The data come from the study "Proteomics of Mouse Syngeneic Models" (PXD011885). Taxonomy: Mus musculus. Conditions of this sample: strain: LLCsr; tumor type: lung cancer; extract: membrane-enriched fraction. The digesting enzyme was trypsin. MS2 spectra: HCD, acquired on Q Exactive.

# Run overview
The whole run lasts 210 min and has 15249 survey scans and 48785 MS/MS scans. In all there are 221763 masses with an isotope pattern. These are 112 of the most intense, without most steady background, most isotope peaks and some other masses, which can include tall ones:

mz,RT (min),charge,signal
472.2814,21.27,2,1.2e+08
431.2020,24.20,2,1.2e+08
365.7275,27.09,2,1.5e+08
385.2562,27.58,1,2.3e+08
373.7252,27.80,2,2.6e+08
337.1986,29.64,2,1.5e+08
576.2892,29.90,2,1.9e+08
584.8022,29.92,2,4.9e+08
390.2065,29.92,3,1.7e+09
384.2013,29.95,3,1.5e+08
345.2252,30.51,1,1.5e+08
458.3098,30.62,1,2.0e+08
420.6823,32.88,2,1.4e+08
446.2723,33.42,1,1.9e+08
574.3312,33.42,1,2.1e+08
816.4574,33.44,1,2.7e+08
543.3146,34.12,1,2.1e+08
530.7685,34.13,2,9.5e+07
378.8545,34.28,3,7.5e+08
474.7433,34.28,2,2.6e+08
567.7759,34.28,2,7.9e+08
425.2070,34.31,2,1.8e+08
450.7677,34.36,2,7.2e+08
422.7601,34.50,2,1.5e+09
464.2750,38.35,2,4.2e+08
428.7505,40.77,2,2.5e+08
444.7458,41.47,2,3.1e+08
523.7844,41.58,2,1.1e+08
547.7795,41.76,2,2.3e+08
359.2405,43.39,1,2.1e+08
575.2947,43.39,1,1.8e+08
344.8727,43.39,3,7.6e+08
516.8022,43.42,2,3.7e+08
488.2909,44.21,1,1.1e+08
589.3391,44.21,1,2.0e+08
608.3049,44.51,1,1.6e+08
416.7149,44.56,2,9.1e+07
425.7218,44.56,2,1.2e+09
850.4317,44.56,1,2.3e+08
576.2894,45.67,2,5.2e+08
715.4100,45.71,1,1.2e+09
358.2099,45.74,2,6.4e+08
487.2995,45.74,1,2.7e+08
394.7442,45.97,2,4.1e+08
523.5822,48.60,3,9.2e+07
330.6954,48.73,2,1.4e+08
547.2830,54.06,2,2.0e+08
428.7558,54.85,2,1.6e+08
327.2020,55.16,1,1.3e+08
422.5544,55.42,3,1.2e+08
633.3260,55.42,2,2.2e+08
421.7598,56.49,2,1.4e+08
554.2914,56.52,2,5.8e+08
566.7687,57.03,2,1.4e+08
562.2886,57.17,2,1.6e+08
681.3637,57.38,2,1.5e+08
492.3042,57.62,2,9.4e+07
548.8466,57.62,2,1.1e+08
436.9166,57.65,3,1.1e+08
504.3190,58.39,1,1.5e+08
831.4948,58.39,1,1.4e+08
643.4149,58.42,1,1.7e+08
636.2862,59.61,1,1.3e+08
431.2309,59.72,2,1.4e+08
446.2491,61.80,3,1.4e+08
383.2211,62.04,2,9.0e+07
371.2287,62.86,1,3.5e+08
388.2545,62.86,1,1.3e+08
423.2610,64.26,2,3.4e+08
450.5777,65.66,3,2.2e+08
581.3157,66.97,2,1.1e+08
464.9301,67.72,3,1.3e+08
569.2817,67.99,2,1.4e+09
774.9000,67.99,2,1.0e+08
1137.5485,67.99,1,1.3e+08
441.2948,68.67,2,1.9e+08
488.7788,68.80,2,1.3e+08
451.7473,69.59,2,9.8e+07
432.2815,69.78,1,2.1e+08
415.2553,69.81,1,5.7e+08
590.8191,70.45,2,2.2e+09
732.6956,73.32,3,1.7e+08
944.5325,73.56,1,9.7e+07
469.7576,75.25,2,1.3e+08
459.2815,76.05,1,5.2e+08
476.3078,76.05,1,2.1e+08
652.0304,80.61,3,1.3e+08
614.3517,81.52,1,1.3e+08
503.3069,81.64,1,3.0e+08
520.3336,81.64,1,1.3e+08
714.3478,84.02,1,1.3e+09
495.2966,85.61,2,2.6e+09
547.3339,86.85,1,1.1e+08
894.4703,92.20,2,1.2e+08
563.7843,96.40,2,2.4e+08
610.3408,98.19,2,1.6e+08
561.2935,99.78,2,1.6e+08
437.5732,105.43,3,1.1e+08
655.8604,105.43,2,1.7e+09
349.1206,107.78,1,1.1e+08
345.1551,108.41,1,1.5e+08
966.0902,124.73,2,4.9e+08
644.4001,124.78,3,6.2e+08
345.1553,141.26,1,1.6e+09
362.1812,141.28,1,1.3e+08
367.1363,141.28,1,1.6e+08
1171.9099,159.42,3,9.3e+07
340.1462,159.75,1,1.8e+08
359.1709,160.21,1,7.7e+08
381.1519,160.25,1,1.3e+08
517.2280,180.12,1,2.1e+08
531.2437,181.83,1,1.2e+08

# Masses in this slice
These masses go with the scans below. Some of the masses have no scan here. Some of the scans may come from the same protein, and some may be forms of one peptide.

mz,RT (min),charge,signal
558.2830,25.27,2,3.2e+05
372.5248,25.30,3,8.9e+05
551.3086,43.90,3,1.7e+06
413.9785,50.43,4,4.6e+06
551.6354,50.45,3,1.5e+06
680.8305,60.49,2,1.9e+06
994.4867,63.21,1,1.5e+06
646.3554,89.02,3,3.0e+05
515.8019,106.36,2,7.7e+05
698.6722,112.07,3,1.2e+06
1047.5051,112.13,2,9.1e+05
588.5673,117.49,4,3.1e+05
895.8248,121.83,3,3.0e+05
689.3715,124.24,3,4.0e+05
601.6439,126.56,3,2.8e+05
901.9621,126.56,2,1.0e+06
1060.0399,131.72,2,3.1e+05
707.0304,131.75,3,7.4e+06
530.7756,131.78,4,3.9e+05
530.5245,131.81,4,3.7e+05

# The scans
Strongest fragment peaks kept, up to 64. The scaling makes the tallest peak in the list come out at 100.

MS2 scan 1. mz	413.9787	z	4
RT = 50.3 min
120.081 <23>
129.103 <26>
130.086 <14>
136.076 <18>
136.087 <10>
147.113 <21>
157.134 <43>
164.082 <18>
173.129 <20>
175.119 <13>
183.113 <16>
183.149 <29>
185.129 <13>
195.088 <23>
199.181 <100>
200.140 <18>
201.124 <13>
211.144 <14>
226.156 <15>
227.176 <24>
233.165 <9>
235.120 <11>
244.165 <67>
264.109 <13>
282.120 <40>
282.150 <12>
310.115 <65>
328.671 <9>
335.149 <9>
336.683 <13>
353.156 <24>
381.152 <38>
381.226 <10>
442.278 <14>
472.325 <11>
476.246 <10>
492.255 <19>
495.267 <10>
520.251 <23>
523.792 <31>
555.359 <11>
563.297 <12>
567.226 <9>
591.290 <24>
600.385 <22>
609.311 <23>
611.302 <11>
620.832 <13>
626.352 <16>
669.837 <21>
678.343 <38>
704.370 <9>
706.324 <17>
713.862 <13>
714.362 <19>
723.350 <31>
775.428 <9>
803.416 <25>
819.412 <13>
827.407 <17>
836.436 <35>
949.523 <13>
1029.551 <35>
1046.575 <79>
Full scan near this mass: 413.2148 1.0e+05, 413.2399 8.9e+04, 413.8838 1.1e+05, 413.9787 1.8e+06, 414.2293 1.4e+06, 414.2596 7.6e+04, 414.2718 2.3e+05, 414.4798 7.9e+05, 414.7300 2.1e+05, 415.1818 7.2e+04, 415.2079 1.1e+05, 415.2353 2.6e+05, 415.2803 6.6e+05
Shortlist:
- LLAN[+0.9840]GHPILNNNHPK - 0.98
Protein: Ceramide synthase 2 (Cers2, Q924Z4)
Labelled peaks:
m/z 147.113: y1
m/z 244.165: y2
m/z 381.226: y3
m/z 495.267: y4
m/z 609.311: y5
m/z 723.350: y6
m/z 836.436: y7
m/z 949.523: y8
m/z 1046.575: y9
m/z 523.792: y9++
m/z 620.832: y11++
m/z 678.343: y12++
m/z 713.862: y13++
m/z 476.246: y13+++
m/z 227.176: b2
m/z 704.370: b7
m/z 129.103: y1-H2O
m/z 130.086: y1-NH3
m/z 226.156: y2-H2O
m/z 706.324: y6-NH3
m/z 819.412: y7-NH3
m/z 1029.551: y9-NH3
m/z 669.837: y12-NH3++
m/z 199.181: a2
m/z 157.134: int LA-CO
m/z 183.149: int PI-CO
m/z 185.129: int LA
m/z 195.088: int GH
m/z 211.144: int PI
m/z 235.120: int HP
m/z 310.115: int N[+0.9840]GH
m/z 381.152: int AN[+0.9840]GH
m/z 714.362: y13++ iso1

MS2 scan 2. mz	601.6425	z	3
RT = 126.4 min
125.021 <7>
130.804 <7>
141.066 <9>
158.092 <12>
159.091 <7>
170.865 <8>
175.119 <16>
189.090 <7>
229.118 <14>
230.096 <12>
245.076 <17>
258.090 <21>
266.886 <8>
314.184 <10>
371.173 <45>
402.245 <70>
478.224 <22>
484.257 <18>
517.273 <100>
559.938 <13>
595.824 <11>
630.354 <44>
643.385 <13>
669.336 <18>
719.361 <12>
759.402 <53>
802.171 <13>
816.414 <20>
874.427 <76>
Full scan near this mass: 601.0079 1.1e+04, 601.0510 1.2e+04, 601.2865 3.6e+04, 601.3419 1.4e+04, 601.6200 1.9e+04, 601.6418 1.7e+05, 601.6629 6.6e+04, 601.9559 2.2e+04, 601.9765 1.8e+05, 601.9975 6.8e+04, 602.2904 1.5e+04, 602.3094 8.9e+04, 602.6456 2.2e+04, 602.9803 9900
Shortlist:
- NAPC[+57.0215]ILFIDEIDAVGR - 0.99
Protein: Mitochondrial inner membrane m-AAA protease component AFG3L2 (Afg3l2, Q8JZQ2)
Labelled peaks:
m/z 175.119: y1
m/z 402.245: y4
m/z 517.273: y5
m/z 630.354: y6
m/z 759.402: y7
m/z 874.427: y8
m/z 669.336: b6
m/z 816.414: b7
m/z 314.184: y3-NH3
m/z 158.092: a2
m/z 229.118: int ID
m/z 230.096: int PC[+57.0215]-CO
m/z 245.076: int DE
m/z 258.090: int PC[+57.0215]
m/z 371.173: int PC[+57.0215]I
m/z 484.257: int PC[+57.0215]IL

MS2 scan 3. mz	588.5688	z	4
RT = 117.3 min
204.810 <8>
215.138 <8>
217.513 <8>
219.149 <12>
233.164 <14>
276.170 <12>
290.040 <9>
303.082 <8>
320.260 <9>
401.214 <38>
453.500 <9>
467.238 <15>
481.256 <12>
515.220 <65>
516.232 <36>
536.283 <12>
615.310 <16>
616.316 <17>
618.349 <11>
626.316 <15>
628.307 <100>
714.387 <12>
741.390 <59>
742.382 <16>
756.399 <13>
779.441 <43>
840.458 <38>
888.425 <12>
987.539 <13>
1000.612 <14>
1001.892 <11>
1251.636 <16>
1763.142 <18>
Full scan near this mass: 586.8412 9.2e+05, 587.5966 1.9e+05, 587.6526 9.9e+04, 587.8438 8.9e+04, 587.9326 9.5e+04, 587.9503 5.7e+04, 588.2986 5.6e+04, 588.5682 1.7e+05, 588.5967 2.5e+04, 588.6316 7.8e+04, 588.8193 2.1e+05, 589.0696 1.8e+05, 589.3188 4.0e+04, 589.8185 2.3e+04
Shortlist:
- ERNDLIVFLADQSAPYFKPK - 0.90
Protein: T-cell immunomodulatory protein (Itfg1, Q99KW9)
Labelled peaks:
m/z 779.441: y6
m/z 1251.636: y11
m/z 626.316: y11++
m/z 756.399: y13++
m/z 515.220: b4
m/z 628.307: b5
m/z 741.390: b6
m/z 840.458: b7
m/z 987.539: b8
m/z 742.382: b13-H2O++
m/z 276.170: int FK

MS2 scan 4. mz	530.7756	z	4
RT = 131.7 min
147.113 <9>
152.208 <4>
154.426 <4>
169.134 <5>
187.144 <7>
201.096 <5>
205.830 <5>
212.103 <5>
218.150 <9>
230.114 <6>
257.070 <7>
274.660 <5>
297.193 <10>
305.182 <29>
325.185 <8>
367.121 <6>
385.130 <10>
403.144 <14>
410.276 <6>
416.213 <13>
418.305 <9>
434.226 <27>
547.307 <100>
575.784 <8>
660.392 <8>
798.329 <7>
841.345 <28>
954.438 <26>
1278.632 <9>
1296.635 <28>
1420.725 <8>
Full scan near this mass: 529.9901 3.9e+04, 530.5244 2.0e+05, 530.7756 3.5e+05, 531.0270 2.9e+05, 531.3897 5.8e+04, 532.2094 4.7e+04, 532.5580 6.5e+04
Shortlist:
- AGTLIMALHDASDYLLESAK via the M+1 peak - 0.90
Protein: Ceramide synthase 2 (Cers2, Q924Z4)
Labelled peaks:
m/z 147.113: y1
m/z 218.150: y2
m/z 305.182: y3
m/z 434.226: y4
m/z 547.307: y5
m/z 660.392: y6
m/z 230.114: b3
m/z 1296.635: b13
m/z 416.213: y4-H2O
m/z 212.103: b3-H2O
m/z 325.185: b4-H2O

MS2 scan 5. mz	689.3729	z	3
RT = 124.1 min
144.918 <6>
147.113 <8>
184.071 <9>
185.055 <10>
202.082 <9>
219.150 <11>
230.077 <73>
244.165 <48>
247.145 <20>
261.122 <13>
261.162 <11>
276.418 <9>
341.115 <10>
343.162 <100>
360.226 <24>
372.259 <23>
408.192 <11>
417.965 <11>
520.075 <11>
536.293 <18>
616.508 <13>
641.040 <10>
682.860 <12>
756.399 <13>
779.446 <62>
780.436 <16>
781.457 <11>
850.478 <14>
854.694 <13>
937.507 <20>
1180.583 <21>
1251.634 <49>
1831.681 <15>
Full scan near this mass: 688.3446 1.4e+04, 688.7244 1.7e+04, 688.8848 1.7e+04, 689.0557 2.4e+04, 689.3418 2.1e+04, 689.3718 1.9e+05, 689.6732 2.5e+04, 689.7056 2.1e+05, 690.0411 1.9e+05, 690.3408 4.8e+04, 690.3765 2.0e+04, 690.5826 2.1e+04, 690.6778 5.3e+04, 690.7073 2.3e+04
Compared with scan 3, the neutral mass is about 285.15 Da lighter. Recurring here: scan 3's y6, y11 and y13++. Moved by the same mass: scan 3's b4 to 230.077 (b2 here), b5 to 343.162 (b3 here).
Shortlist:
- NDLIVFLADQSAPYFKPK - 0.99
Protein: T-cell immunomodulatory protein (Itfg1, Q99KW9)
Labelled peaks:
m/z 147.113: y1
m/z 244.165: y2
m/z 372.259: y3
m/z 779.446: y6
m/z 850.478: y7
m/z 937.507: y8
m/z 1180.583: y10
m/z 1251.634: y11
m/z 682.860: y12++
m/z 756.399: y13++
m/z 230.077: b2
m/z 343.162: b3
m/z 202.082: a2
m/z 219.150: int VF-CO
m/z 247.145: int VF
m/z 261.122: int PY
m/z 261.162: int FL
m/z 360.226: int IVF
m/z 408.192: int PYF

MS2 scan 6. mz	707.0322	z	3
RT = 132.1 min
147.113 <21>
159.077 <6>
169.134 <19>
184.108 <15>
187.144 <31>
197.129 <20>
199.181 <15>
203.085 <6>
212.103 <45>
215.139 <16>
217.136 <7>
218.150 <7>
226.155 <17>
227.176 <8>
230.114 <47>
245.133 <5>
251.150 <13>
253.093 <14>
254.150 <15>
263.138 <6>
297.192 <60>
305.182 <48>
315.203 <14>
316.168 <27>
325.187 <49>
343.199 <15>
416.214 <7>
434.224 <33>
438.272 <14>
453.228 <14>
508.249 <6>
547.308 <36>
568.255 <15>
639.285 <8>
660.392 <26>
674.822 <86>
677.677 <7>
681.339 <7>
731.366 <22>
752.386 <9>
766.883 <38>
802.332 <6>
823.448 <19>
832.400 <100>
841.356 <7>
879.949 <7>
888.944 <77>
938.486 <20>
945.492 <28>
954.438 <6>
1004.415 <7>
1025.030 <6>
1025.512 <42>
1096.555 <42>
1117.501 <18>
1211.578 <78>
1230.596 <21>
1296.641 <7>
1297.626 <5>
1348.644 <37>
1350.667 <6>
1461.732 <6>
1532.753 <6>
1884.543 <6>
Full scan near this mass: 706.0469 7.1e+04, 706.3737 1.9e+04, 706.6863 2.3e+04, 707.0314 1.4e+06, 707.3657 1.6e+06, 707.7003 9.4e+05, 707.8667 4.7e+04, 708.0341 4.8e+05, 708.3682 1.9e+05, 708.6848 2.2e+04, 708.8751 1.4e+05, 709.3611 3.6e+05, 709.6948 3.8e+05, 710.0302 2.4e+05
Shortlist:
- AGTLIMALHDASDYLLESAK - 0.99
Protein: Ceramide synthase 2 (Cers2, Q924Z4)
Labelled peaks:
m/z 147.113: y1
m/z 218.150: y2
m/z 305.182: y3
m/z 434.224: y4
m/z 547.308: y5
m/z 660.392: y6
m/z 823.448: y7
m/z 938.486: y8
m/z 1025.512: y9
m/z 1096.555: y10
m/z 1211.578: y11
m/z 1348.644: y12
m/z 674.822: y12++
m/z 1461.732: y13
m/z 731.366: y13++
m/z 1532.753: y14
m/z 766.883: y14++
m/z 832.400: y15++
m/z 888.944: y16++
m/z 945.492: y17++
m/z 230.114: b3
m/z 343.199: b4
m/z 1296.641: b13
m/z 416.214: y4-H2O
m/z 879.949: y16-H2O++
m/z 212.103: b3-H2O
m/z 325.187: b4-H2O
m/z 438.272: b5-H2O
m/z 315.203: a4
m/z 159.077: int GT
m/z 187.144: int TL-CO
m/z 197.129: int TL-H2O
m/z 199.181: int LI-CO
m/z 203.085: int MA
m/z 215.139: int TL
m/z 217.136: int IM-CO
m/z 227.176: int LI
m/z 245.133: int IM
m/z 251.150: int LH
m/z 253.093: int HD
m/z 316.168: int IMA
m/z 453.228: int MALH

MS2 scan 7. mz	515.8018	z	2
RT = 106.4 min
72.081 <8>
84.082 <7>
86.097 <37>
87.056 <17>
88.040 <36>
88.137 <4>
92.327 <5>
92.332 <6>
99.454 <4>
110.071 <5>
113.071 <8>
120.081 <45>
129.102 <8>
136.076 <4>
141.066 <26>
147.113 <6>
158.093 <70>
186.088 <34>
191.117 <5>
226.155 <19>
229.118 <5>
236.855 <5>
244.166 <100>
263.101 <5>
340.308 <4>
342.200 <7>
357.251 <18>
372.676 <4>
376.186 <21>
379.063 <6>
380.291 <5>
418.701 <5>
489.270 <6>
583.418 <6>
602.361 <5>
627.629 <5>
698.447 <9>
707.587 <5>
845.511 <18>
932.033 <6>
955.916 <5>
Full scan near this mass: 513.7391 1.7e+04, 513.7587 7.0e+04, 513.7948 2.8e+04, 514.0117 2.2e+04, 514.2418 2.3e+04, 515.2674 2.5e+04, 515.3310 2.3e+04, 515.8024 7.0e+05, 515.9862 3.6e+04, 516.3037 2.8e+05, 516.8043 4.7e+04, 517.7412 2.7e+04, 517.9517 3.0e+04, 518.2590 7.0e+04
Shortlist:
- NAFDLLLPK - 0.99
Protein: Adenylosuccinate lyase (Adsl, P54822)
Labelled peaks:
m/z 147.113: y1
m/z 244.166: y2
m/z 357.251: y3
m/z 583.418: y5
m/z 698.447: y6
m/z 845.511: y7
m/z 186.088: b2
m/z 129.102: y1-H2O
m/z 226.155: y2-H2O
m/z 87.056: a1
m/z 158.093: a2
m/z 229.118: int DL
m/z 263.101: int FD
m/z 342.200: int DLL
m/z 376.186: int FDL
m/z 489.270: int FDLL
m/z 84.082: imm. K-NH3
m/z 86.097: imm. L/I
m/z 88.040: imm. D
m/z 120.081: imm. F

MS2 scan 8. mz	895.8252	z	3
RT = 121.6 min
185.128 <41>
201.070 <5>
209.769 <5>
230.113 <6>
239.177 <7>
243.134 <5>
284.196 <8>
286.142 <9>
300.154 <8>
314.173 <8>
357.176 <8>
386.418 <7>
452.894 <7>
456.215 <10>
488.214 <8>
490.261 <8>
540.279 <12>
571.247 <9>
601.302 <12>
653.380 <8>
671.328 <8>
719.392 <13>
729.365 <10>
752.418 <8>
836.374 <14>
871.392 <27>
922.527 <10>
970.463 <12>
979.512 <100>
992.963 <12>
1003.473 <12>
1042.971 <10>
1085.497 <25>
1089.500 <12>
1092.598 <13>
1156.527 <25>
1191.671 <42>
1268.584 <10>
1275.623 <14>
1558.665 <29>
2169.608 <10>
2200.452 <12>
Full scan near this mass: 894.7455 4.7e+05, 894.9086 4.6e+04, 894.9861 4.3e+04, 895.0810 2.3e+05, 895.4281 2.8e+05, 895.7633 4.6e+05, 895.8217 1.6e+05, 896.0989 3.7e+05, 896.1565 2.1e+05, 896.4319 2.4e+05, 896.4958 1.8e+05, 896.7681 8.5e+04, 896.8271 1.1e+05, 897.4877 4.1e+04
Shortlist:
- QEWTAIIPNSQLIVIPYPHNVPR - 0.90
Protein: T-cell immunomodulatory protein (Itfg1, Q99KW9)
Labelled peaks:
m/z 719.392: y6
m/z 979.512: y8
m/z 490.261: y8++
m/z 1092.598: y9
m/z 1191.671: y10
m/z 922.527: y16++
m/z 729.365: b6
m/z 230.113: a2
m/z 488.214: int EWTA
m/z 540.279: int PNSQL

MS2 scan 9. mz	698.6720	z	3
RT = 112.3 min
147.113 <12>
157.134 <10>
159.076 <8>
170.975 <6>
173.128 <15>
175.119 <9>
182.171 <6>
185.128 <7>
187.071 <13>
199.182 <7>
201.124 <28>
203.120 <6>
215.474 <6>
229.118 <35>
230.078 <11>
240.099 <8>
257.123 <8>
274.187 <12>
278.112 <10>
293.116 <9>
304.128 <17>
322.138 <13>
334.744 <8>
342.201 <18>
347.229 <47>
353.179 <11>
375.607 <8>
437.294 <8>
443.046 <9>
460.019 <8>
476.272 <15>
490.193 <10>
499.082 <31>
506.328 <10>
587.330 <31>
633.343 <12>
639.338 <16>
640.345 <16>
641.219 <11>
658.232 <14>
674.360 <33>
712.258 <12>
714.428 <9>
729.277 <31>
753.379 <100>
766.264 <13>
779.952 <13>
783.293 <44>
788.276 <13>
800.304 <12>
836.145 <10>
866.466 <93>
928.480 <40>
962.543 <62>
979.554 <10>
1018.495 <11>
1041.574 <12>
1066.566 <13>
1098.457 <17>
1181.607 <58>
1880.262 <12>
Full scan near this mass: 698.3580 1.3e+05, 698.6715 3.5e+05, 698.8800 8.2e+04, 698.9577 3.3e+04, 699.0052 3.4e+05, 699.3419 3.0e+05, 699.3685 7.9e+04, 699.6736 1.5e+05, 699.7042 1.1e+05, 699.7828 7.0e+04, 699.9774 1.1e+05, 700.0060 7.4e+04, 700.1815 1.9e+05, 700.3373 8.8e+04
Shortlist:
- ADNDAGNAAIDSLLNYETVK - 0.99
Protein: Iron-sulfur clusters transporter ABCB7, mitochondrial (Abcb7, Q61102)
Labelled peaks:
m/z 147.113: y1
m/z 347.229: y3
m/z 476.272: y4
m/z 639.338: y5
m/z 753.379: y6
m/z 866.466: y7
m/z 979.554: y8
m/z 1066.566: y9
m/z 1181.607: y10
m/z 187.071: b2
m/z 658.232: b7
m/z 729.277: b8
m/z 800.304: b9
m/z 674.360: y12-H2O++
m/z 641.219: b7-NH3
m/z 712.258: b8-NH3
m/z 783.293: b9-NH3
m/z 159.076: a2
m/z 157.134: int AI-CO
m/z 173.128: int SL-CO
m/z 185.128: int AI
m/z 201.124: int SL
m/z 229.118: int ID
m/z 230.078: int DN
m/z 257.123: int NAA
m/z 278.112: int NY

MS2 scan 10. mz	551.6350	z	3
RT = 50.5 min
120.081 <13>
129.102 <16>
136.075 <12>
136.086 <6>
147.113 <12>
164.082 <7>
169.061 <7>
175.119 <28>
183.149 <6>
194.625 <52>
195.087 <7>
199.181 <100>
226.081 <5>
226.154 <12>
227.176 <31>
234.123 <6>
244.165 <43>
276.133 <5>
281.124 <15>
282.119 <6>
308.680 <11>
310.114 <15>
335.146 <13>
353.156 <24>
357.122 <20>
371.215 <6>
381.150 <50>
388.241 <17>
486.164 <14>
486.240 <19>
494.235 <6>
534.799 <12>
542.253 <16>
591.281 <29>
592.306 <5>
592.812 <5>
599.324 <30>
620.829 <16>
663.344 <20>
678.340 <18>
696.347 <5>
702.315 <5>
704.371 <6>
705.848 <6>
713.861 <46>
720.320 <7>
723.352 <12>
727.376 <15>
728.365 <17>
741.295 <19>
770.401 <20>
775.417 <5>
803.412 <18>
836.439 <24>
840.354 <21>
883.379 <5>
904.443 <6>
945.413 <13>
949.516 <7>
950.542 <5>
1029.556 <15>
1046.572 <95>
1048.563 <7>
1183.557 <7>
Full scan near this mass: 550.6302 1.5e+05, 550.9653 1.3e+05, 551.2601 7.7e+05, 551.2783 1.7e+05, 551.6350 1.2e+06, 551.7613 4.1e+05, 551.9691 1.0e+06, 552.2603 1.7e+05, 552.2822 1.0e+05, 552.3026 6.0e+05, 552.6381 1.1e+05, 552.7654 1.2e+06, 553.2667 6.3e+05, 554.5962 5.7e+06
The same neutral mass as scan 1, at another charge and at about the same time. The peaks in common include scan 1's y2, y6, y7, y8, y9, y11++, y12++ and y13++.
Shortlist:
- LLAN[+0.9840]GHPILNNNHPK - 0.98
Protein: Ceramide synthase 2 (Cers2, Q924Z4)
Labelled peaks:
m/z 147.113: y1
m/z 244.165: y2
m/z 723.352: y6
m/z 836.439: y7
m/z 949.516: y8
m/z 1046.572: y9
m/z 620.829: y11++
m/z 678.340: y12++
m/z 713.861: y13++
m/z 770.401: y14++
m/z 227.176: b2
m/z 704.371: b7
m/z 129.102: y1-H2O
m/z 226.154: y2-H2O
m/z 199.181: a2
m/z 310.114: int N[+0.9840]GH
m/z 381.150: int AN[+0.9840]GH

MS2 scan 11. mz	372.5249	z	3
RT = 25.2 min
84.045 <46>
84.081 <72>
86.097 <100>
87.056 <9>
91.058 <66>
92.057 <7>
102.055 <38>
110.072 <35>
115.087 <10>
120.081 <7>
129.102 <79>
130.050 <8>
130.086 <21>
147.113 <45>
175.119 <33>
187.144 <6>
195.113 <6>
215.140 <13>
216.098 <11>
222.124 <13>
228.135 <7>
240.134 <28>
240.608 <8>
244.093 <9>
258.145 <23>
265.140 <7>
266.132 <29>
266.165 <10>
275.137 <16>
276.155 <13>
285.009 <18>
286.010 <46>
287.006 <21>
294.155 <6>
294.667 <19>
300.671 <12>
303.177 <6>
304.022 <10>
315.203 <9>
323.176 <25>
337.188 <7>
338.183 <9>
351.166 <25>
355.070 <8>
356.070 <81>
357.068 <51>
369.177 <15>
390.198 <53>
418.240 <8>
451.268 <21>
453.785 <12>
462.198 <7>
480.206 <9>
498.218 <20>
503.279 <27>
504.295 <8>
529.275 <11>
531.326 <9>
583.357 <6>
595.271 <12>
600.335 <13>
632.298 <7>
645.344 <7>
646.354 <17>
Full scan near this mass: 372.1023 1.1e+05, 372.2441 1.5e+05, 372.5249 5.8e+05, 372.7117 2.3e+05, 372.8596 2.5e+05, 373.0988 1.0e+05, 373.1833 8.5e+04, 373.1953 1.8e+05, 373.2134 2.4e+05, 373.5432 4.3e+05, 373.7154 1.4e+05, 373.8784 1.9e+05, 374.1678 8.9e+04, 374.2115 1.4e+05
Shortlist:
- EKEEPLNEK - 0.99
Protein: Mitochondrial inner membrane m-AAA protease component AFG3L2 (Afg3l2, Q8JZQ2)
Labelled peaks:
m/z 147.113: y1
m/z 276.155: y2
m/z 390.198: y3
m/z 503.279: y4
m/z 600.335: y5
m/z 300.671: y5++
m/z 258.145: b2
m/z 129.102: y1-H2O
m/z 130.086: y1-NH3
m/z 240.134: b2-H2O
m/z 369.177: b3-H2O
m/z 498.218: b4-H2O
m/z 595.271: b5-H2O
m/z 102.055: a1
m/z 84.045: imm. E-H2O
m/z 84.081: imm. K-NH3
m/z 86.097: imm. L/I
m/z 87.056: imm. N

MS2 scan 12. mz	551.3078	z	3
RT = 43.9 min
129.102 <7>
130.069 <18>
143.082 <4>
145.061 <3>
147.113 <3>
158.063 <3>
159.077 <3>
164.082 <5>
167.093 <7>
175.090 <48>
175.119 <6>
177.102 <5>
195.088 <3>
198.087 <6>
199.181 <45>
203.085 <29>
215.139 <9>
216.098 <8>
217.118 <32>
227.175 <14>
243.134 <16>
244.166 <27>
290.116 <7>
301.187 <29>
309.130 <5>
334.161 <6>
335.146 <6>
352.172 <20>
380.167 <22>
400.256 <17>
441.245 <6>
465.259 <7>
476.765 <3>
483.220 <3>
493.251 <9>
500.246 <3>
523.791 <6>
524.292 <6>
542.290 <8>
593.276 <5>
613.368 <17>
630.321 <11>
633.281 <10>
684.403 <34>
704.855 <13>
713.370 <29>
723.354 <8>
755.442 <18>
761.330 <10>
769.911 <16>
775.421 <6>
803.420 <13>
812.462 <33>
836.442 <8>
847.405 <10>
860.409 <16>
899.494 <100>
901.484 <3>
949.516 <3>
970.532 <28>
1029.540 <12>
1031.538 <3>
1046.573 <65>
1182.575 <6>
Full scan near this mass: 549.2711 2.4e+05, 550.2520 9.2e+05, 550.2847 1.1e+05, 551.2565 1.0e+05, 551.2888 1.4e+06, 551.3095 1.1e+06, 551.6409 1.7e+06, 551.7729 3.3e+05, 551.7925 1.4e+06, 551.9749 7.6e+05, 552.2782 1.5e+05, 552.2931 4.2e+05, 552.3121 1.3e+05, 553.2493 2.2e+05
Against scan 10, this peptide measures about 0.98 Da lighter. The peaks in common include that scan's b2, y1, y2, y6, y7, y8 and y9. Moved by the same mass, divided by the ion's charge: scan 10's y13++ to 713.370, y14++ to 769.911.
Shortlist:
- LLANGHPILNNNHPK - 0.99
Protein: Ceramide synthase 2 (Cers2, Q924Z4)
Labelled peaks:
m/z 147.113: y1
m/z 244.166: y2
m/z 723.354: y6
m/z 836.442: y7
m/z 949.516: y8
m/z 1046.573: y9
m/z 523.791: y9++
m/z 713.370: y13++
m/z 769.911: y14++
m/z 227.175: b2
m/z 129.102: y1-H2O
m/z 1029.540: y9-NH3
m/z 704.855: y13-NH3++
m/z 199.181: a2
m/z 309.130: int NGH
m/z 380.167: int ANGH
m/z 524.292: y9++ iso1

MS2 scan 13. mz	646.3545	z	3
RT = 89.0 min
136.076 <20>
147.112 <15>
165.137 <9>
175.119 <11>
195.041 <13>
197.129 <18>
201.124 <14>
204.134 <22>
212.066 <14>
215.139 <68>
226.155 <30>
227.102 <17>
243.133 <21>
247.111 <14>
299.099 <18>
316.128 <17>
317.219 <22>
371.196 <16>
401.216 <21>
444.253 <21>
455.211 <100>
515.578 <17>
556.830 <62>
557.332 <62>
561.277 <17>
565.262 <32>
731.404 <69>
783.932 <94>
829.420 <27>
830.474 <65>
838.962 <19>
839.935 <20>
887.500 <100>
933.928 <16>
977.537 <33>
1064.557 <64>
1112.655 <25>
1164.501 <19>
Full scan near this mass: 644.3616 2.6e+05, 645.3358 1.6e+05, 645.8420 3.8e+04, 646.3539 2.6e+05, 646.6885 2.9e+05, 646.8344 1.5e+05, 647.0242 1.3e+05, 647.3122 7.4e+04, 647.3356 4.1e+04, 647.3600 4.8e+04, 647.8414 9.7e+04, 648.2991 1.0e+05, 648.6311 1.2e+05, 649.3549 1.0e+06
Shortlist:
- LEQPELDPKPC[+57.0215]LTVLGK - 0.90
Protein: E3 ubiquitin-protein ligase ZNRF3 (Znrf3, Q5SSZ7)
Labelled peaks:
m/z 147.112: y1
m/z 204.134: y2
m/z 317.219: y3
m/z 887.500: y8
m/z 444.253: y8++
m/z 1112.655: y10
m/z 556.830: y10++
m/z 783.932: y14++
m/z 243.133: b2
m/z 371.196: b3
m/z 838.962: y15-H2O++
m/z 215.139: a2
m/z 455.211: int PELD
m/z 557.332: y10++ iso1

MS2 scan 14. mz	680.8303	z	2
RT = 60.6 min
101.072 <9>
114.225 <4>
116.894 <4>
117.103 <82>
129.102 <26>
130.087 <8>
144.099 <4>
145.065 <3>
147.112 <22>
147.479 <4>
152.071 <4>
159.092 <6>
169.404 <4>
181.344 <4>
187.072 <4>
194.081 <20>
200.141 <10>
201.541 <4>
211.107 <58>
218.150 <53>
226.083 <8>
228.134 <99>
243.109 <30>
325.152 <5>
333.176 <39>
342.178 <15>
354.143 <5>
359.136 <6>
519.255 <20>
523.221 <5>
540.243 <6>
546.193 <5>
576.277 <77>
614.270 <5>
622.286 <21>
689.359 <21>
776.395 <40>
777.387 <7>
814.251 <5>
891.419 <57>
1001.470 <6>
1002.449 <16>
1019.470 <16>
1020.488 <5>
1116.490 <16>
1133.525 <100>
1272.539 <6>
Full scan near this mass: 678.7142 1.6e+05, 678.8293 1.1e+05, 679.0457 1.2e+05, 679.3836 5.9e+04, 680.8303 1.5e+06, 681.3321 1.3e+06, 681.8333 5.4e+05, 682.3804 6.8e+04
Shortlist:
- VQNQDSLGWDAK - 0.99
Protein: Iron-sulfur clusters transporter ABCB7, mitochondrial (Abcb7, Q61102)
Labelled peaks:
m/z 147.112: y1
m/z 218.150: y2
m/z 333.176: y3
m/z 519.255: y4
m/z 576.277: y5
m/z 689.359: y6
m/z 776.395: y7
m/z 891.419: y8
m/z 1019.470: y9
m/z 1133.525: y10
m/z 228.134: b2
m/z 342.178: b3
m/z 129.102: y1-H2O
m/z 130.087: y1-NH3
m/z 1001.470: y9-H2O
m/z 1002.449: y9-NH3
m/z 1116.490: y10-NH3
m/z 622.286: y11-H2O++
m/z 211.107: b2-NH3
m/z 325.152: b3-NH3
m/z 200.141: a2
m/z 187.072: int DA
m/z 243.109: int QN
m/z 359.136: int GWD
m/z 101.072: imm. Q
m/z 159.092: imm. W

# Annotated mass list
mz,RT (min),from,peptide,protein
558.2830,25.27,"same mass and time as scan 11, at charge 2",EKEEPLNEK,Afg3l2
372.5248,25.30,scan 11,EKEEPLNEK,Afg3l2
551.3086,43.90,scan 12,LLANGHPILNNNHPK,Cers2
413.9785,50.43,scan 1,LLAN[+0.9840]GHPILNNNHPK,Cers2
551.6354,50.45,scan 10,LLAN[+0.9840]GHPILNNNHPK,Cers2
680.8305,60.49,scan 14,VQNQDSLGWDAK,Abcb7
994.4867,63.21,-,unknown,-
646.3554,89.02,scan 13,LEQPELDPKPC[+57.0215]LTVLGK,Znrf3
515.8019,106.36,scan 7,NAFDLLLPK,Adsl
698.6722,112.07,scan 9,ADNDAGNAAIDSLLNYETVK,Abcb7
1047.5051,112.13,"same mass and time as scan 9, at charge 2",ADNDAGNAAIDSLLNYETVK,Abcb7
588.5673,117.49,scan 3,ERNDLIVFLADQSAPYFKPK,Itfg1
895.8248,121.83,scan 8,QEWTAIIPNSQLIVIPYPHNVPR,Itfg1
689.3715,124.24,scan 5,NDLIVFLADQSAPYFKPK,Itfg1
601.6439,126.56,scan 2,NAPC[+57.0215]ILFIDEIDAVGR,Afg3l2
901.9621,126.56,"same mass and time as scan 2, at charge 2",NAPC[+57.0215]ILFIDEIDAVGR,Afg3l2
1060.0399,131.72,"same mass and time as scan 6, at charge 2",AGTLIMALHDASDYLLESAK,Cers2
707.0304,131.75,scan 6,AGTLIMALHDASDYLLESAK,Cers2
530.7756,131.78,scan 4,AGTLIMALHDASDYLLESAK via the M+1 peak,Cers2
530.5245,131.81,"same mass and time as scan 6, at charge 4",AGTLIMALHDASDYLLESAK,Cers2

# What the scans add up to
- Scans 1, 4, 6, 10 and 12: 2 peptides of Ceramide synthase 2 (Cers2, Q924Z4). These scans cover residues 231-250 and 364-378 of its 380 residues.
- Scans 2 and 11: 2 peptides of Mitochondrial inner membrane m-AAA protease component AFG3L2 (Afg3l2, Q8JZQ2). These scans cover residues 398-413 and 791-799 of its 802 residues.
- Scans 3, 5 and 8: 3 peptides of T-cell immunomodulatory protein (Itfg1, Q99KW9). These scans cover residues 68-87 and 529-551 of its 610 residues.
- Scans 9 and 14: 2 peptides of Iron-sulfur clusters transporter ABCB7, mitochondrial (Abcb7, Q61102). These scans cover residues 325-344 and 712-723 of its 752 residues.